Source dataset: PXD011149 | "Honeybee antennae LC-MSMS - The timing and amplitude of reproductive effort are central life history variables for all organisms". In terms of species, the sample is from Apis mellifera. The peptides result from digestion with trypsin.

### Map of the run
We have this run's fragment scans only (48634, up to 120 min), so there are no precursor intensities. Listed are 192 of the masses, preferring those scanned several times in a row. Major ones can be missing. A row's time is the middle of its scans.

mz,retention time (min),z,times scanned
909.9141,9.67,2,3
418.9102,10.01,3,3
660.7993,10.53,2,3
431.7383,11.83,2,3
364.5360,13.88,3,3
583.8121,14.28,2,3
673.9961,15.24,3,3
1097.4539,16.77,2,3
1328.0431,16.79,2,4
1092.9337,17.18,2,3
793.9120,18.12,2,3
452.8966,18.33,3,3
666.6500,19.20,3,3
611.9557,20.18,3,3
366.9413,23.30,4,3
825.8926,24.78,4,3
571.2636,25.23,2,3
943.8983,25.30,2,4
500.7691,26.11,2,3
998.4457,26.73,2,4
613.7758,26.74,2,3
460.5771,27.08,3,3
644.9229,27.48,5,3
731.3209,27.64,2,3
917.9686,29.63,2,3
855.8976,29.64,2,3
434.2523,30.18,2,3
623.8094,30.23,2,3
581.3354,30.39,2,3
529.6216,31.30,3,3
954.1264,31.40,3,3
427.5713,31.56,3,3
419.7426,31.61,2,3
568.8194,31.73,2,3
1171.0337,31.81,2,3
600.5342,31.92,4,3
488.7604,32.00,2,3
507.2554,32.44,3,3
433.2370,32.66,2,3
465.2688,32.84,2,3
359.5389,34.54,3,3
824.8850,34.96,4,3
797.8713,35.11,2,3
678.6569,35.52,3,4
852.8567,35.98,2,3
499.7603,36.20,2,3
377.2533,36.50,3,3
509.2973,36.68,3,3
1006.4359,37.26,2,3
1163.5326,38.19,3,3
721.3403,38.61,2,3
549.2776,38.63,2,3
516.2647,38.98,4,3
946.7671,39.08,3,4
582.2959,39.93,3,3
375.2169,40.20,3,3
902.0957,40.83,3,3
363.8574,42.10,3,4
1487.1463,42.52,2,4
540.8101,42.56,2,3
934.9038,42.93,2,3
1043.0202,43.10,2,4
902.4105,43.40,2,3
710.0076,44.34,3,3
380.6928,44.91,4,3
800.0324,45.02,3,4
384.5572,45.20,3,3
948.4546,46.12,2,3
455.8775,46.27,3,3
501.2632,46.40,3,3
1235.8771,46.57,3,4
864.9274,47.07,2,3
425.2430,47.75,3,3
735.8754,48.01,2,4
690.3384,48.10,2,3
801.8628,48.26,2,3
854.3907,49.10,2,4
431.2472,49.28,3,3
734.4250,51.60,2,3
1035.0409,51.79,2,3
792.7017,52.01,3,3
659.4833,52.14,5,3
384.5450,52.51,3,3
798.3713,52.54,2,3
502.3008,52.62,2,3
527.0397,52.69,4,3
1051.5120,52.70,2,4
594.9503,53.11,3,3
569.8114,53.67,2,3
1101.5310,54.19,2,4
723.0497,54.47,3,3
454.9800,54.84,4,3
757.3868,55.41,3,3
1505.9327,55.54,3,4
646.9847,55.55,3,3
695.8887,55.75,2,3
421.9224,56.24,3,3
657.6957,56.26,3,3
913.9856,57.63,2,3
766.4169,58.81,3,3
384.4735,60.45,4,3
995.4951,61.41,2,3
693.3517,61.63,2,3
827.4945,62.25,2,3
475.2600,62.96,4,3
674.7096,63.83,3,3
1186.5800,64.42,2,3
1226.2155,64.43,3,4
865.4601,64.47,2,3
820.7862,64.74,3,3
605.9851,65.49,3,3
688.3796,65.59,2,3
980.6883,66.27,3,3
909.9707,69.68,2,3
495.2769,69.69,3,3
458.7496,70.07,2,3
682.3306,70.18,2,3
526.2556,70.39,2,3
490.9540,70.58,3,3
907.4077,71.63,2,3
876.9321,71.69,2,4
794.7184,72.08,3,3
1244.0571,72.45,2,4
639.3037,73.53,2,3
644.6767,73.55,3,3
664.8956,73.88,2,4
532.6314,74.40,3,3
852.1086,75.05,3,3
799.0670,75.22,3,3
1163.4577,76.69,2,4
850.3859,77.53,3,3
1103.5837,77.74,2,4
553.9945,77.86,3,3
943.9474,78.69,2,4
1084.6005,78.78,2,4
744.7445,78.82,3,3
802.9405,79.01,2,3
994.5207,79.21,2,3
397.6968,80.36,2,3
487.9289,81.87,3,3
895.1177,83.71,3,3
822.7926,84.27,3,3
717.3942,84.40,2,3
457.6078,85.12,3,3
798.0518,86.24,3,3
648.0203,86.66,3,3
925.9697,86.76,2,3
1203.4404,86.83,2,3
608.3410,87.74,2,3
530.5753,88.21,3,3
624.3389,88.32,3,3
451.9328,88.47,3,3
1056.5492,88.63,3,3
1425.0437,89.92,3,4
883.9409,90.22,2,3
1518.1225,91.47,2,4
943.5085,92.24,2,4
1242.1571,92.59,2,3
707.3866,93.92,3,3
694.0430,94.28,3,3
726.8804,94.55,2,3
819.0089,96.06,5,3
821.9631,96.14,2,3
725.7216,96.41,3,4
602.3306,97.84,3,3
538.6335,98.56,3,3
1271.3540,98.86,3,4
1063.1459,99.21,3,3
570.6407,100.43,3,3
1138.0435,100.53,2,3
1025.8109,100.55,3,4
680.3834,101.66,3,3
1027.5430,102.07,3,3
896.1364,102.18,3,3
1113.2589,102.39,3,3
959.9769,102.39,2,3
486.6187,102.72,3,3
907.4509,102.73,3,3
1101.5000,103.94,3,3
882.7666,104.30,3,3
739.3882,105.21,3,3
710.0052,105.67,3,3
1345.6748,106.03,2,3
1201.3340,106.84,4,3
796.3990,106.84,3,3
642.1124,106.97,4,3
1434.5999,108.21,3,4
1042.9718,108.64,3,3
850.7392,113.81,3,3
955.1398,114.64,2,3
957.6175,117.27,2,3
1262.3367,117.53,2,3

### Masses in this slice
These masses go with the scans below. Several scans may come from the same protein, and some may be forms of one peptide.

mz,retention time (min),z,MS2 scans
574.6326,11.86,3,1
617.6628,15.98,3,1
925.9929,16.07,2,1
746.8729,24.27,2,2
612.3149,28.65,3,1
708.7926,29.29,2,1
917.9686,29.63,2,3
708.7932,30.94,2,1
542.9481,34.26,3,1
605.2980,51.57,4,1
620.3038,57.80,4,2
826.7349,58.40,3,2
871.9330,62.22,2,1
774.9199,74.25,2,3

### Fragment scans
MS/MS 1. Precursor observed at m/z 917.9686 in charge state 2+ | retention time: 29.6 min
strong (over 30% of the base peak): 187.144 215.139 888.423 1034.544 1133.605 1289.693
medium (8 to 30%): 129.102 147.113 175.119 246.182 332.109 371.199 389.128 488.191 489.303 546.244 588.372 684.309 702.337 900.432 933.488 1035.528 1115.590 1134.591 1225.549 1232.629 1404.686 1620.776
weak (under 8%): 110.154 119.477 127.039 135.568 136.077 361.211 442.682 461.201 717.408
Possible identities: {"TLTDDGVVTSEEVKDVK": "secure, 99%"}
Source protein: 2-oxoglutarate dehydrogenase, mitochondrial (LOC408286, A0A7M7MPY4)
Assigned peaks: y1-H2O+ = 129.102, y1+ = 147.113, a2+ = 187.144, b2+ = 215.139, y2+ = 246.182, int TDD = 332.109, y3+ = 361.211, int TDDG = 389.128, y4+ = 489.303, b5+ = 546.244, y5+ = 588.372, b7+ = 702.337, y6+ = 717.408, y8+ = 933.488, y9+ = 1034.544, y10-H2O+ = 1115.590, y10+ = 1133.605, y12+ = 1289.693, y15+ = 1620.776

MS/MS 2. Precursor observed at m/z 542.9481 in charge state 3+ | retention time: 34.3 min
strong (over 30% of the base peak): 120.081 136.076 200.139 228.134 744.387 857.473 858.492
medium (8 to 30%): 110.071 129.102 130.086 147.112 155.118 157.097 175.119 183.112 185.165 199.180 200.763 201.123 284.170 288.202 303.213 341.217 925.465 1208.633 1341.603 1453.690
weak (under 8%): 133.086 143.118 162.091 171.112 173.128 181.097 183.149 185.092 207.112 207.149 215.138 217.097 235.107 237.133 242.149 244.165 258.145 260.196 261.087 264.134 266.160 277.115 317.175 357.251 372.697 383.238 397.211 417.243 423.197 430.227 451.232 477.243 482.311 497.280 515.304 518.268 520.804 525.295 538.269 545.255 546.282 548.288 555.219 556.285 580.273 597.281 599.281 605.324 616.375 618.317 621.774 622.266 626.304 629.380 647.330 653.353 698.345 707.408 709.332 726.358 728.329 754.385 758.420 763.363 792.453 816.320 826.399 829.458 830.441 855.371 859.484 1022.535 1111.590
Possible identities: {"FSSPPPNAAEFVVHK": "secure, 99%"}
Source protein: 2-oxoglutarate dehydrogenase, mitochondrial (LOC408286, A0A7M7MPY4)
Assigned peaks: imm(H) = 110.071, imm(F) = 120.081, y1-H2O+ = 129.102, y1-NH3+ = 130.086, y1+ = 147.112, a2+ = 207.112, b2-H2O+ = 217.097, b2+ = 235.107, y2-H2O+ = 266.160, y2+ = 284.170, y3+ = 383.238, y4+ = 482.311, y5+ = 629.380, y12++ = 653.353, b7-H2O+ = 709.332, y6+ = 758.420, y7+ = 829.458, y10+ = 1111.590, y11+ = 1208.633
Apparently also in the isolation window: NILPTEELR [z=2] - y1+ = 175.119, b2+ = 228.134, y2+ = 288.202, b3+ = 341.217, y3+ = 417.243, y6+ = 744.387, y7+ = 857.473

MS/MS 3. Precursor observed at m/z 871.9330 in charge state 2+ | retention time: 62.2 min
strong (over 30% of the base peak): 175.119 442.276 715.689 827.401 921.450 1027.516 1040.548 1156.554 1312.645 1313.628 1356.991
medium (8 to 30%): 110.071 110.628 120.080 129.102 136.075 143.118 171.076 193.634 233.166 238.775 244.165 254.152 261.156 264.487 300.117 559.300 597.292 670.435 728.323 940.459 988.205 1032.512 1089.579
Possible identities: {"STELGVESIVMGMPHR": "probable, 90%"}
Source protein: 2-oxoglutarate dehydrogenase, mitochondrial (LOC408286, A0A7M7MPY4)
Assigned peaks: imm(H) = 110.071, b2-H2O+ = 171.076, y1+ = 175.119, b3-H2O+ = 300.117, y5+ = 597.292, y6+ = 728.323, y7+ = 827.401, y9+ = 1027.516, y10+ = 1156.554, y12+ = 1312.645

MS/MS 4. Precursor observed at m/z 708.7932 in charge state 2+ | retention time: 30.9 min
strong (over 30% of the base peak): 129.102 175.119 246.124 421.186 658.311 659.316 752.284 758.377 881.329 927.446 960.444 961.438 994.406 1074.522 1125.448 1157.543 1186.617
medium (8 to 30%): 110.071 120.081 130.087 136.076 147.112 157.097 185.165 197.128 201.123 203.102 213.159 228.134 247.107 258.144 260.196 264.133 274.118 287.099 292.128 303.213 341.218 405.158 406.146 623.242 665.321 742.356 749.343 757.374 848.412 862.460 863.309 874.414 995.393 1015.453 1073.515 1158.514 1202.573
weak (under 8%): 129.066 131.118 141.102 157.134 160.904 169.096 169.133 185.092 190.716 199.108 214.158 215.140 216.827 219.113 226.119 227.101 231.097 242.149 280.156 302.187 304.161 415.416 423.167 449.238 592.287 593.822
Possible identities: {"QYMLEESDMDR": "secure, 99%"}
Source protein: 2-oxoglutarate dehydrogenase, mitochondrial (LOC408286, A0A7M7MPY4)
Assigned peaks: imm(Y) = 136.076, y1+ = 175.119, a2+ = 264.133, b2-H2O+ = 274.118, b2+ = 292.128, b3-H2O+ = 405.158, y3+ = 421.186, b3+ = 423.167, y5+ = 623.242, y6+ = 752.284, y7-H2O+ = 863.309, y7+ = 881.329, y8+ = 994.406, y9+ = 1125.448

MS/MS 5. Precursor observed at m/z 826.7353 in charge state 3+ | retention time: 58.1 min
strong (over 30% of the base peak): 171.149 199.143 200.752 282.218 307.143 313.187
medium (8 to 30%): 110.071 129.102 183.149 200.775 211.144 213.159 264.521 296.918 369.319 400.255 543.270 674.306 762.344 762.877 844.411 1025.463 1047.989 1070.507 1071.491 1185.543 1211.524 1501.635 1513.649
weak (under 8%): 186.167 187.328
Possible identities: {"VVNAPIFHVNSDDPEAVMHVC(cam)K": "probable, 90%"}
Source protein: 2-oxoglutarate dehydrogenase, mitochondrial (LOC408286, A0A7M7MPY4)
Assigned peaks: imm(H) = 110.071, y1-H2O+ = 129.102, a2+ = 171.149, int PI-CO = 183.149, b2+ = 199.143, int PI = 211.144, y2+ = 307.143, b3+ = 313.187, y4+ = 543.270, y5+ = 674.306, y7+ = 844.411, y18++ = 1047.989, y9+ = 1070.507, y10+ = 1185.543, y13+ = 1501.635

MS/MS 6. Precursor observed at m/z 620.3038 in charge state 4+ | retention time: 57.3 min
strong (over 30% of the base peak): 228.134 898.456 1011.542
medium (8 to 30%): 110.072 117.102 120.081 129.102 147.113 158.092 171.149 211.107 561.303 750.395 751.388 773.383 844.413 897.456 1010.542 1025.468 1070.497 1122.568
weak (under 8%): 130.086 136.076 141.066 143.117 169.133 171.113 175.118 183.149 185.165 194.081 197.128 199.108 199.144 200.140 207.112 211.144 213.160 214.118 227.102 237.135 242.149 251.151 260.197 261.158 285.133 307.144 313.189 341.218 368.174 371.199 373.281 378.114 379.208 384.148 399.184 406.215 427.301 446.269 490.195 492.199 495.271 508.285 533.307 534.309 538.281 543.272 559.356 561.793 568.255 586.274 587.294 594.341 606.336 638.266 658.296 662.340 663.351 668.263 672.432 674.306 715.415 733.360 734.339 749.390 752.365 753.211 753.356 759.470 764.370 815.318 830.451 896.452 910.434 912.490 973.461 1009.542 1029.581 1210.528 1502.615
The same neutral mass as scan 5, in a different charge state. Shared peaks include scan 5's b2+, b3+, y2+, y4+, y5+, y7+ and y9+.
Possible identities: {"VVNAPIFHVNSDDPEAVMHVC(cam)K": "secure, 99%"}
Source protein: 2-oxoglutarate dehydrogenase, mitochondrial (LOC408286, A0A7M7MPY4)
Assigned peaks: imm(H) = 110.072, imm(F) = 120.081, y1-H2O+ = 129.102, y1-NH3+ = 130.086, y1+ = 147.113, a2+ = 171.149, b2+ = 199.144, y2+ = 307.144, b3+ = 313.189, y3+ = 406.215, y4+ = 543.272, y5+ = 674.306, y6+ = 773.383, y7+ = 844.413, y8+ = 973.461, y9+ = 1070.497
Apparently also in the isolation window: VQLFSEC(cam)LIK [z=2] - b2+ = 228.134, y2+ = 260.197, b3+ = 341.218, y3+ = 373.281, y6+ = 749.390, y7+ = 896.452, y8+ = 1009.542

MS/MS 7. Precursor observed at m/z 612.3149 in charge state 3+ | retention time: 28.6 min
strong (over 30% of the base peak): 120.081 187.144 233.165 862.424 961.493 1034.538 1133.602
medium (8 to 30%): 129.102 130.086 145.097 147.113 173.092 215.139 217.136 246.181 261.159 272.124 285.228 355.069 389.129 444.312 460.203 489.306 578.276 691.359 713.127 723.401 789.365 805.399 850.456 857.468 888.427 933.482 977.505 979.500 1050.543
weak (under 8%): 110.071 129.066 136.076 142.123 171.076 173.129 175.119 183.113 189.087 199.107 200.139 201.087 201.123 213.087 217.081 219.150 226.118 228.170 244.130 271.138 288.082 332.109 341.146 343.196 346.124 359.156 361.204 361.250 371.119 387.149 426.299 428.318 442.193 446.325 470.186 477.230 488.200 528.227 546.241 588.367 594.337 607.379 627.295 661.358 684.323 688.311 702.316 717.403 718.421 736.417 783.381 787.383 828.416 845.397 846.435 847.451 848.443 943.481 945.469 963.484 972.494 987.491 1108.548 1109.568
The same neutral mass as scan 1, at another charge. Shared peaks include scan 1's y2+, y3+, y4+, y5+, y6+, y8+, y9+ and y10+.
Possible identities: {"TLTDDGVVTSEEVKDVK": "secure, 99%"}
Source protein: 2-oxoglutarate dehydrogenase, mitochondrial (LOC408286, A0A7M7MPY4)
Assigned peaks: y1-H2O+ = 129.102, y1-NH3+ = 130.086, y1+ = 147.113, a2+ = 187.144, b2+ = 215.139, y2-H2O+ = 228.170, y2+ = 246.181, int DGV = 272.124, int DDG = 288.082, int TDD = 332.109, y3-H2O+ = 343.196, int SEE = 346.124, y3+ = 361.204, int DDGV = 387.149, int TDDG = 389.129, y4+ = 489.306, b5-H2O+ = 528.227, b5+ = 546.241, y5+ = 588.367, b7-H2O+ = 684.323, y6+ = 717.403, b8-H2O+ = 783.381, y8+ = 933.482, y9+ = 1034.538, y10+ = 1133.602

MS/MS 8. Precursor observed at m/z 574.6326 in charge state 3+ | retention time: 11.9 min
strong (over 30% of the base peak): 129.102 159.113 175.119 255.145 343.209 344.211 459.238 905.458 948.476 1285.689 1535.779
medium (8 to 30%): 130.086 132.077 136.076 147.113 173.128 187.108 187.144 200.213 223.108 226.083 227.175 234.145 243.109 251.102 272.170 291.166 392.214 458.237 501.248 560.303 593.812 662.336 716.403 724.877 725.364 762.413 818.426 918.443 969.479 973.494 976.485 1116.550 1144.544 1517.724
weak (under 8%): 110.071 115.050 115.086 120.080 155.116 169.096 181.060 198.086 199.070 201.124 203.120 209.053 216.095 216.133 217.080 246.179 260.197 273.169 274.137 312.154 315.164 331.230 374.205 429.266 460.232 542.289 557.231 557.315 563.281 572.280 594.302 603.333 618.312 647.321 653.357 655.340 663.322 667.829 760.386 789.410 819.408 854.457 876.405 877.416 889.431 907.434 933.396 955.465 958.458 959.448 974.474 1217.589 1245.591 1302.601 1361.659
Possible identities: {"SVSYVGRPTGASPATGSK": "secure, 99%"}
Source protein: a variant or close relative of 2-oxoglutarate dehydrogenase, mitochondrial (LOC408286, A0A7M7MPY4)
Assigned peaks: y1-H2O+ = 129.102, y1-NH3+ = 130.086, imm(Y) = 136.076, y1+ = 147.113, a2+ = 159.113, b2-H2O+ = 169.096, b2+ = 187.108, y2-H2O+ = 216.133, y2+ = 234.145, b3+ = 274.137, y3+ = 291.166, y7-H2O++ = 315.164, y4-H2O+ = 374.205, y4+ = 392.214, y6-H2O+ = 542.289, y6+ = 560.303, y13++ = 593.812, y15++ = 724.877, y11+ = 973.494, y14+ = 1285.689, y16+ = 1535.779

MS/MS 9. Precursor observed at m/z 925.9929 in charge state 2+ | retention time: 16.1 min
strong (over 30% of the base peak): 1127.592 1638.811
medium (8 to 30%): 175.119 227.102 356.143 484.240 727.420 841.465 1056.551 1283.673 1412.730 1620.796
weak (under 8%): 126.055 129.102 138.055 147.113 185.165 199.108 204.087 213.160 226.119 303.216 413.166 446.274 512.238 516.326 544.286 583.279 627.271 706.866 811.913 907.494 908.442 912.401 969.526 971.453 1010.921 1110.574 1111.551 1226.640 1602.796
Possible identities: {"VIPEEGVASQNPNNVKR": "secure, 99%"}
Source protein: 2-oxoglutarate dehydrogenase, mitochondrial (LOC408286, A0A7M7MPY4)
Assigned peaks: y1+ = 175.119, a2+ = 185.165, int PE-CO = 199.108, b2+ = 213.160, int PE = 227.102, y2+ = 303.216, int PEE = 356.143, int PEEG = 413.166, int PEEGV = 512.238, y4+ = 516.326, y13++ = 706.866, y6+ = 727.420, y7+ = 841.465, y8+ = 969.526, y9+ = 1056.551, y10-NH3+ = 1110.574, y10+ = 1127.592, y11+ = 1226.640, y12+ = 1283.673, y13+ = 1412.730, y15-H2O+ = 1620.796, y15+ = 1638.811

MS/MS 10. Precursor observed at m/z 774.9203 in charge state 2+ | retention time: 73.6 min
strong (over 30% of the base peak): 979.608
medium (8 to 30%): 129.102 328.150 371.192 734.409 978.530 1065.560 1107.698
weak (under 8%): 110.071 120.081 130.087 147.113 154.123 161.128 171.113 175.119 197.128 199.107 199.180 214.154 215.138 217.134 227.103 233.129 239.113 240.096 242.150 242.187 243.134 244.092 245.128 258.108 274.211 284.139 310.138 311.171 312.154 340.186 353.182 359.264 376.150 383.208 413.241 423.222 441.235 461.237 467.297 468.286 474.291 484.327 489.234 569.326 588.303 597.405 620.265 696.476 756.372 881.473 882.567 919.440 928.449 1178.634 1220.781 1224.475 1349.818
Possible identities: {"IEQISPFPYDLVK": "secure, 99%"}
Source protein: 2-oxoglutarate dehydrogenase, mitochondrial (LOC408286, A0A7M7MPY4)
Assigned peaks: imm(F) = 120.081, y1-H2O+ = 129.102, y1-NH3+ = 130.087, y1+ = 147.113, a2+ = 215.138, b2+ = 243.134, b3-H2O+ = 353.182, y3+ = 359.264, b3+ = 371.192, int PYD = 376.150, y4+ = 474.291, int PYDL = 489.234, int PYDLV = 588.303, y6+ = 734.409, y7+ = 881.473, y8+ = 978.530, y9+ = 1065.560, y10+ = 1178.634
Apparently also in the isolation window: TPELKPWVLPVIR [z=2] - y1+ = 175.119, b2+ = 199.107, b3+ = 328.150, b4+ = 441.235, b5+ = 569.326, y5+ = 597.405, y6+ = 696.476, y8+ = 979.608, y9+ = 1107.698, y10+ = 1220.781, y11+ = 1349.818

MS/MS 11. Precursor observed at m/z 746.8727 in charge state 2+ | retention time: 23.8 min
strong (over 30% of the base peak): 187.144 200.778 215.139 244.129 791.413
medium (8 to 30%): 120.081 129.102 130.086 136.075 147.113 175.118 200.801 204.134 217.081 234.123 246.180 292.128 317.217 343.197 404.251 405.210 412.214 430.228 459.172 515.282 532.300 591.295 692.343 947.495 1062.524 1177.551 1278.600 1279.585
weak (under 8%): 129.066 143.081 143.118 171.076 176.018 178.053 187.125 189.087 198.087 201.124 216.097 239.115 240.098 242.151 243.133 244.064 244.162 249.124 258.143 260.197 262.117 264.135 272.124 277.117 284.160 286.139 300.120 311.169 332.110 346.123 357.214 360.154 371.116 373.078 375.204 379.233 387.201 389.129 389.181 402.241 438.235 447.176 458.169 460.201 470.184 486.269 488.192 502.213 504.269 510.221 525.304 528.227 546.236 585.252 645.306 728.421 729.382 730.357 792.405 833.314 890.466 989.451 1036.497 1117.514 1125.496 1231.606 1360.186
Compared with scan 1, the neutral mass is about 342.19 Da lighter. Recurring here: that scan's b2+, b5+, y1+ and y2+. Moved by the same mass: scan 1's y8+ to 591.295 (y5+ here), y9+ to 692.343 (y6+ here), y10+ to 791.413 (y7+ here), y12+ to 947.495 (y9+ here), y15+ to 1278.600 (y12+ here).
Possible identities: {"TLTDDGVVTSEEVK": "secure, 99%"}
Source protein: 2-oxoglutarate dehydrogenase, mitochondrial (LOC408286, A0A7M7MPY4)
Assigned peaks: y1-H2O+ = 129.102, y1-NH3+ = 130.086, y1+ = 147.113, a2+ = 187.144, b2+ = 215.139, y2+ = 246.180, int DGV = 272.124, int TDD = 332.110, int SEE = 346.123, y3-H2O+ = 357.214, y7-H2O++ = 387.201, int TDDG = 389.129, y4+ = 504.269, b5-H2O+ = 528.227, b5+ = 546.236, b6-H2O+ = 585.252, y5+ = 591.295, y6+ = 692.343, y7+ = 791.413, y8+ = 890.466, y9+ = 947.495, y10+ = 1062.524, y11+ = 1177.551, y12+ = 1278.600

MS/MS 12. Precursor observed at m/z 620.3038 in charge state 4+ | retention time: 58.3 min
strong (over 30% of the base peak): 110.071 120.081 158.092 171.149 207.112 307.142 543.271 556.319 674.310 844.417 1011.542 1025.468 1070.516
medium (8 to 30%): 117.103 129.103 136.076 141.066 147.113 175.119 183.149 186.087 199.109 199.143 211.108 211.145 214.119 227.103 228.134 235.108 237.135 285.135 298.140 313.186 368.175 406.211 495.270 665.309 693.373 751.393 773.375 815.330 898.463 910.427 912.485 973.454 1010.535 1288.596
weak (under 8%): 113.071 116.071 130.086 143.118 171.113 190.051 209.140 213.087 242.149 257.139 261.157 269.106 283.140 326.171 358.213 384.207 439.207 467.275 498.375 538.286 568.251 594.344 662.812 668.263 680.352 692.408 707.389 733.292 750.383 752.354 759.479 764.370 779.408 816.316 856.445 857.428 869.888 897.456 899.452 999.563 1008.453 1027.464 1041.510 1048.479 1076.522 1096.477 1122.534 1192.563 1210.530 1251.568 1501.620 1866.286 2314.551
The same precursor as scan 6. Recurring here: that scan's y2+, y3+, y4+, y5+, y6+, y7+, y8+ and y9+.
Possible identities: {"VVNAPIFHVNSDDPEAVMHVC(cam)K": "secure, 99%"}
Source protein: 2-oxoglutarate dehydrogenase, mitochondrial (LOC408286, A0A7M7MPY4)
Assigned peaks: imm(H) = 110.071, imm(F) = 120.081, y1-H2O+ = 129.103, y1-NH3+ = 130.086, y1+ = 147.113, a2+ = 171.149, b2+ = 199.143, int NAP = 283.140, int PEA = 298.140, y2+ = 307.142, b3+ = 313.186, int PIF = 358.213, int VMH = 368.175, y3+ = 406.211, int PIFH = 495.270, y4+ = 543.271, int PEAVMH = 665.309, y5+ = 674.310, y6+ = 773.375, y7+ = 844.417, y8+ = 973.454, y9+ = 1070.516, y13+ = 1501.620

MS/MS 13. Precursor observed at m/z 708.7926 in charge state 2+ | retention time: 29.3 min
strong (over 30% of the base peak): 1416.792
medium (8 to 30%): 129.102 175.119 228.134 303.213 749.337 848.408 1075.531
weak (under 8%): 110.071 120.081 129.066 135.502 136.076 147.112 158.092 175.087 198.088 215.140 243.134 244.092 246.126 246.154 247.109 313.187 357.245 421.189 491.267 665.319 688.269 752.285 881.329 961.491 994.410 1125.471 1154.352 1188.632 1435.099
Same precursor as scan 4, but 2 min earlier. Shared peaks include scan 4's y1+, y3+, y6+, y7+, y8+ and y9+.
Possible identities: {"QYMLEESDMDR": "probable, 90%"}
Source protein: 2-oxoglutarate dehydrogenase, mitochondrial (LOC408286, A0A7M7MPY4)
Assigned peaks: imm(Y) = 136.076, y1-NH3+ = 158.092, y1+ = 175.119, y3+ = 421.189, y6+ = 752.285, y7+ = 881.329, y8+ = 994.410, y9+ = 1125.471
Apparently also in the isolation window: GVAINLVTDDDKR [z=2] - b3+ = 228.134, y2+ = 303.213, y6+ = 749.337, y7+ = 848.408, y8+ = 961.491, y9+ = 1075.531

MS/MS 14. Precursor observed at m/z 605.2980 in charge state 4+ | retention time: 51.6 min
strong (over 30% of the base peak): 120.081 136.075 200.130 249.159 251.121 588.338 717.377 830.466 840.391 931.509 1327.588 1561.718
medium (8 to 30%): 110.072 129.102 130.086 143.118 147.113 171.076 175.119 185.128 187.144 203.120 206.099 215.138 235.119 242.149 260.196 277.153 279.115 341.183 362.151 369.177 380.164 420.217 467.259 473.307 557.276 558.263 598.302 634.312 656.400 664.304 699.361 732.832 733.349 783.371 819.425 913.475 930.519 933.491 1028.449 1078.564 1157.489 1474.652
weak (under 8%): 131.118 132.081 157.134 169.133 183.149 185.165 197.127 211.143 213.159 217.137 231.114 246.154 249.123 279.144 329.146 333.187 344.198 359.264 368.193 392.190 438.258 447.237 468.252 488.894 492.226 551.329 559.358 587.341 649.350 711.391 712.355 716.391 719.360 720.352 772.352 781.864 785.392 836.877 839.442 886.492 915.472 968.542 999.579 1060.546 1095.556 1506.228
Possible identities: {"QSGLVMLQPHGLEGMGPEHSSAR": "secure, 99%"}
Source protein: 2-oxoglutarate dehydrogenase, mitochondrial (LOC408286, A0A7M7MPY4)
Assigned peaks: imm(H) = 110.072, y1+ = 175.119, y2+ = 246.154, y5++ = 279.144, y3+ = 333.187, int LVM = 344.198, b4-H2O+ = 368.193, b4-NH3+ = 369.177, y7++ = 392.190, y4+ = 420.217, b5-H2O+ = 467.259, b5-NH3+ = 468.252, y14+++ = 488.894, y5+ = 557.276, b6-H2O+ = 598.302, y13++ = 664.304, b7-H2O+ = 711.391, b7-NH3+ = 712.355, y14++ = 732.832, y15-H2O++ = 772.352, y7+ = 783.371, y16-NH3++ = 836.877, b8-H2O+ = 839.442, y8+ = 840.391, y10+ = 1028.449, y11+ = 1157.489, y13+ = 1327.588, y15+ = 1561.718

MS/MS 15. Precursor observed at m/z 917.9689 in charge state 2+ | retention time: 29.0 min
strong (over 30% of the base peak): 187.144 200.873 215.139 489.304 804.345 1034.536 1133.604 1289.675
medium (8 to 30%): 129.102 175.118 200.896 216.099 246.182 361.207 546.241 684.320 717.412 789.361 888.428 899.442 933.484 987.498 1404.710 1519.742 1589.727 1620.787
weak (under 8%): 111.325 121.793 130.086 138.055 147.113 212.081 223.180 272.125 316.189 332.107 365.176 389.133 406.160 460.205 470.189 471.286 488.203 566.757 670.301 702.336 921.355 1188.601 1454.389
Same neutral mass as scan 7, in a different charge state and at about the same time. The peaks in common include scan 7's y1+, y2+, y3+, y4+, y6+, y8+, y9+ and y10+.
Possible identities: {"TLTDDGVVTSEEVKDVK": "secure, 99%"}
Source protein: 2-oxoglutarate dehydrogenase, mitochondrial (LOC408286, A0A7M7MPY4)
Assigned peaks: y1-H2O+ = 129.102, y1-NH3+ = 130.086, y1+ = 147.113, a2+ = 187.144, b2+ = 215.139, y2+ = 246.182, int DGV = 272.125, b3+ = 316.189, int TDD = 332.107, y3+ = 361.207, int TDDG = 389.133, y4-H2O+ = 471.286, y4+ = 489.304, b5+ = 546.241, b7-H2O+ = 684.320, b7+ = 702.336, y6+ = 717.412, y8+ = 933.484, y9+ = 1034.536, y10+ = 1133.604, y12+ = 1289.675, y13+ = 1404.710, y14+ = 1519.742, b15+ = 1589.727, y15+ = 1620.787

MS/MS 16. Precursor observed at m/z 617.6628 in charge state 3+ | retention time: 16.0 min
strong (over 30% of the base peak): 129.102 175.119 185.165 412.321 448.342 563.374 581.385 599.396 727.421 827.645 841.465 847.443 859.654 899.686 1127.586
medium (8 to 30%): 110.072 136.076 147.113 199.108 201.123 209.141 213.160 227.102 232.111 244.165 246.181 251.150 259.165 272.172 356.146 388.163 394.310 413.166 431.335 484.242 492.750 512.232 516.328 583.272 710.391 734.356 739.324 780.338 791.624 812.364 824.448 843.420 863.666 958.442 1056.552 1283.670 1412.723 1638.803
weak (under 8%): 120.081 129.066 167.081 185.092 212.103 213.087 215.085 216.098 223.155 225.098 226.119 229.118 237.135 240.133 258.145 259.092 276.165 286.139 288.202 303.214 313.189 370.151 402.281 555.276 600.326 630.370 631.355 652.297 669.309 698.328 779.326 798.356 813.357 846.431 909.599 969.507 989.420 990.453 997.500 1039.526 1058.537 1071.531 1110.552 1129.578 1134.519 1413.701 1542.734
Same neutral mass as scan 9, in a different charge state and at about the same time. Shared peaks include that scan's y6+, y7+, y8+, y9+, y10+, y12+, y13+ and y15+.
Possible identities: {"VIPEEGVASQNPNNVKR": "secure, 99%"}
Source protein: 2-oxoglutarate dehydrogenase, mitochondrial (LOC408286, A0A7M7MPY4)
Assigned peaks: y1+ = 175.119, a2+ = 185.165, b2+ = 213.160, int VAS-H2O = 240.133, int VAS = 258.145, int EGV = 286.139, y2+ = 303.214, int PEE = 356.146, y3+ = 402.281, int PEEG = 413.166, int PEEGV = 512.232, y4+ = 516.328, int PEEGVA = 583.272, y5+ = 630.370, y6-NH3+ = 710.391, y6+ = 727.421, y7-NH3+ = 824.448, y7+ = 841.465, y8+ = 969.507, y9-NH3+ = 1039.526, y9+ = 1056.552, y10-NH3+ = 1110.552, y10+ = 1127.586, y12+ = 1283.670, y13+ = 1412.723, y15+ = 1638.803

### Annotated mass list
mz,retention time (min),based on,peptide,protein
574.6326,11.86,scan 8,SVSYVGRPTGASPATGSK,"a variant or close relative of 2-oxoglutarate dehydrogenase, mitochondrial (A0A7M7MPY4)"
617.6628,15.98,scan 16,VIPEEGVASQNPNNVKR,"2-oxoglutarate dehydrogenase, mitochondrial (A0A7M7MPY4)"
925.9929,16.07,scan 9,VIPEEGVASQNPNNVKR,"2-oxoglutarate dehydrogenase, mitochondrial (A0A7M7MPY4)"
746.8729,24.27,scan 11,TLTDDGVVTSEEVK,"2-oxoglutarate dehydrogenase, mitochondrial (A0A7M7MPY4)"
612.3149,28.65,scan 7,TLTDDGVVTSEEVKDVK,"2-oxoglutarate dehydrogenase, mitochondrial (A0A7M7MPY4)"
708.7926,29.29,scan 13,QYMLEESDMDR,"2-oxoglutarate dehydrogenase, mitochondrial (A0A7M7MPY4)"
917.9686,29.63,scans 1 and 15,TLTDDGVVTSEEVKDVK,"2-oxoglutarate dehydrogenase, mitochondrial (A0A7M7MPY4)"
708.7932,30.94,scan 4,QYMLEESDMDR,"2-oxoglutarate dehydrogenase, mitochondrial (A0A7M7MPY4)"
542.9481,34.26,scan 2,FSSPPPNAAEFVVHK,"2-oxoglutarate dehydrogenase, mitochondrial (A0A7M7MPY4)"
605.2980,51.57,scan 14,QSGLVMLQPHGLEGMGPEHSSAR,"2-oxoglutarate dehydrogenase, mitochondrial (A0A7M7MPY4)"
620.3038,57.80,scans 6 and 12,VVNAPIFHVNSDDPEAVMHVC(cam)K,"2-oxoglutarate dehydrogenase, mitochondrial (A0A7M7MPY4)"
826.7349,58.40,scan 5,VVNAPIFHVNSDDPEAVMHVC(cam)K,"2-oxoglutarate dehydrogenase, mitochondrial (A0A7M7MPY4)"
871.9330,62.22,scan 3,STELGVESIVMGMPHR,"2-oxoglutarate dehydrogenase, mitochondrial (A0A7M7MPY4)"
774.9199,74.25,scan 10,IEQISPFPYDLVK,"2-oxoglutarate dehydrogenase, mitochondrial (A0A7M7MPY4)"

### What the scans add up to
- Scans 1, 2, 3, 4, 5, 6, 7, 8, 9, 10, 11, 12, 13, 14, 15 and 16: 10 peptides of 2-oxoglutarate dehydrogenase, mitochondrial (LOC408286, A0A7M7MPY4) or of its close relatives.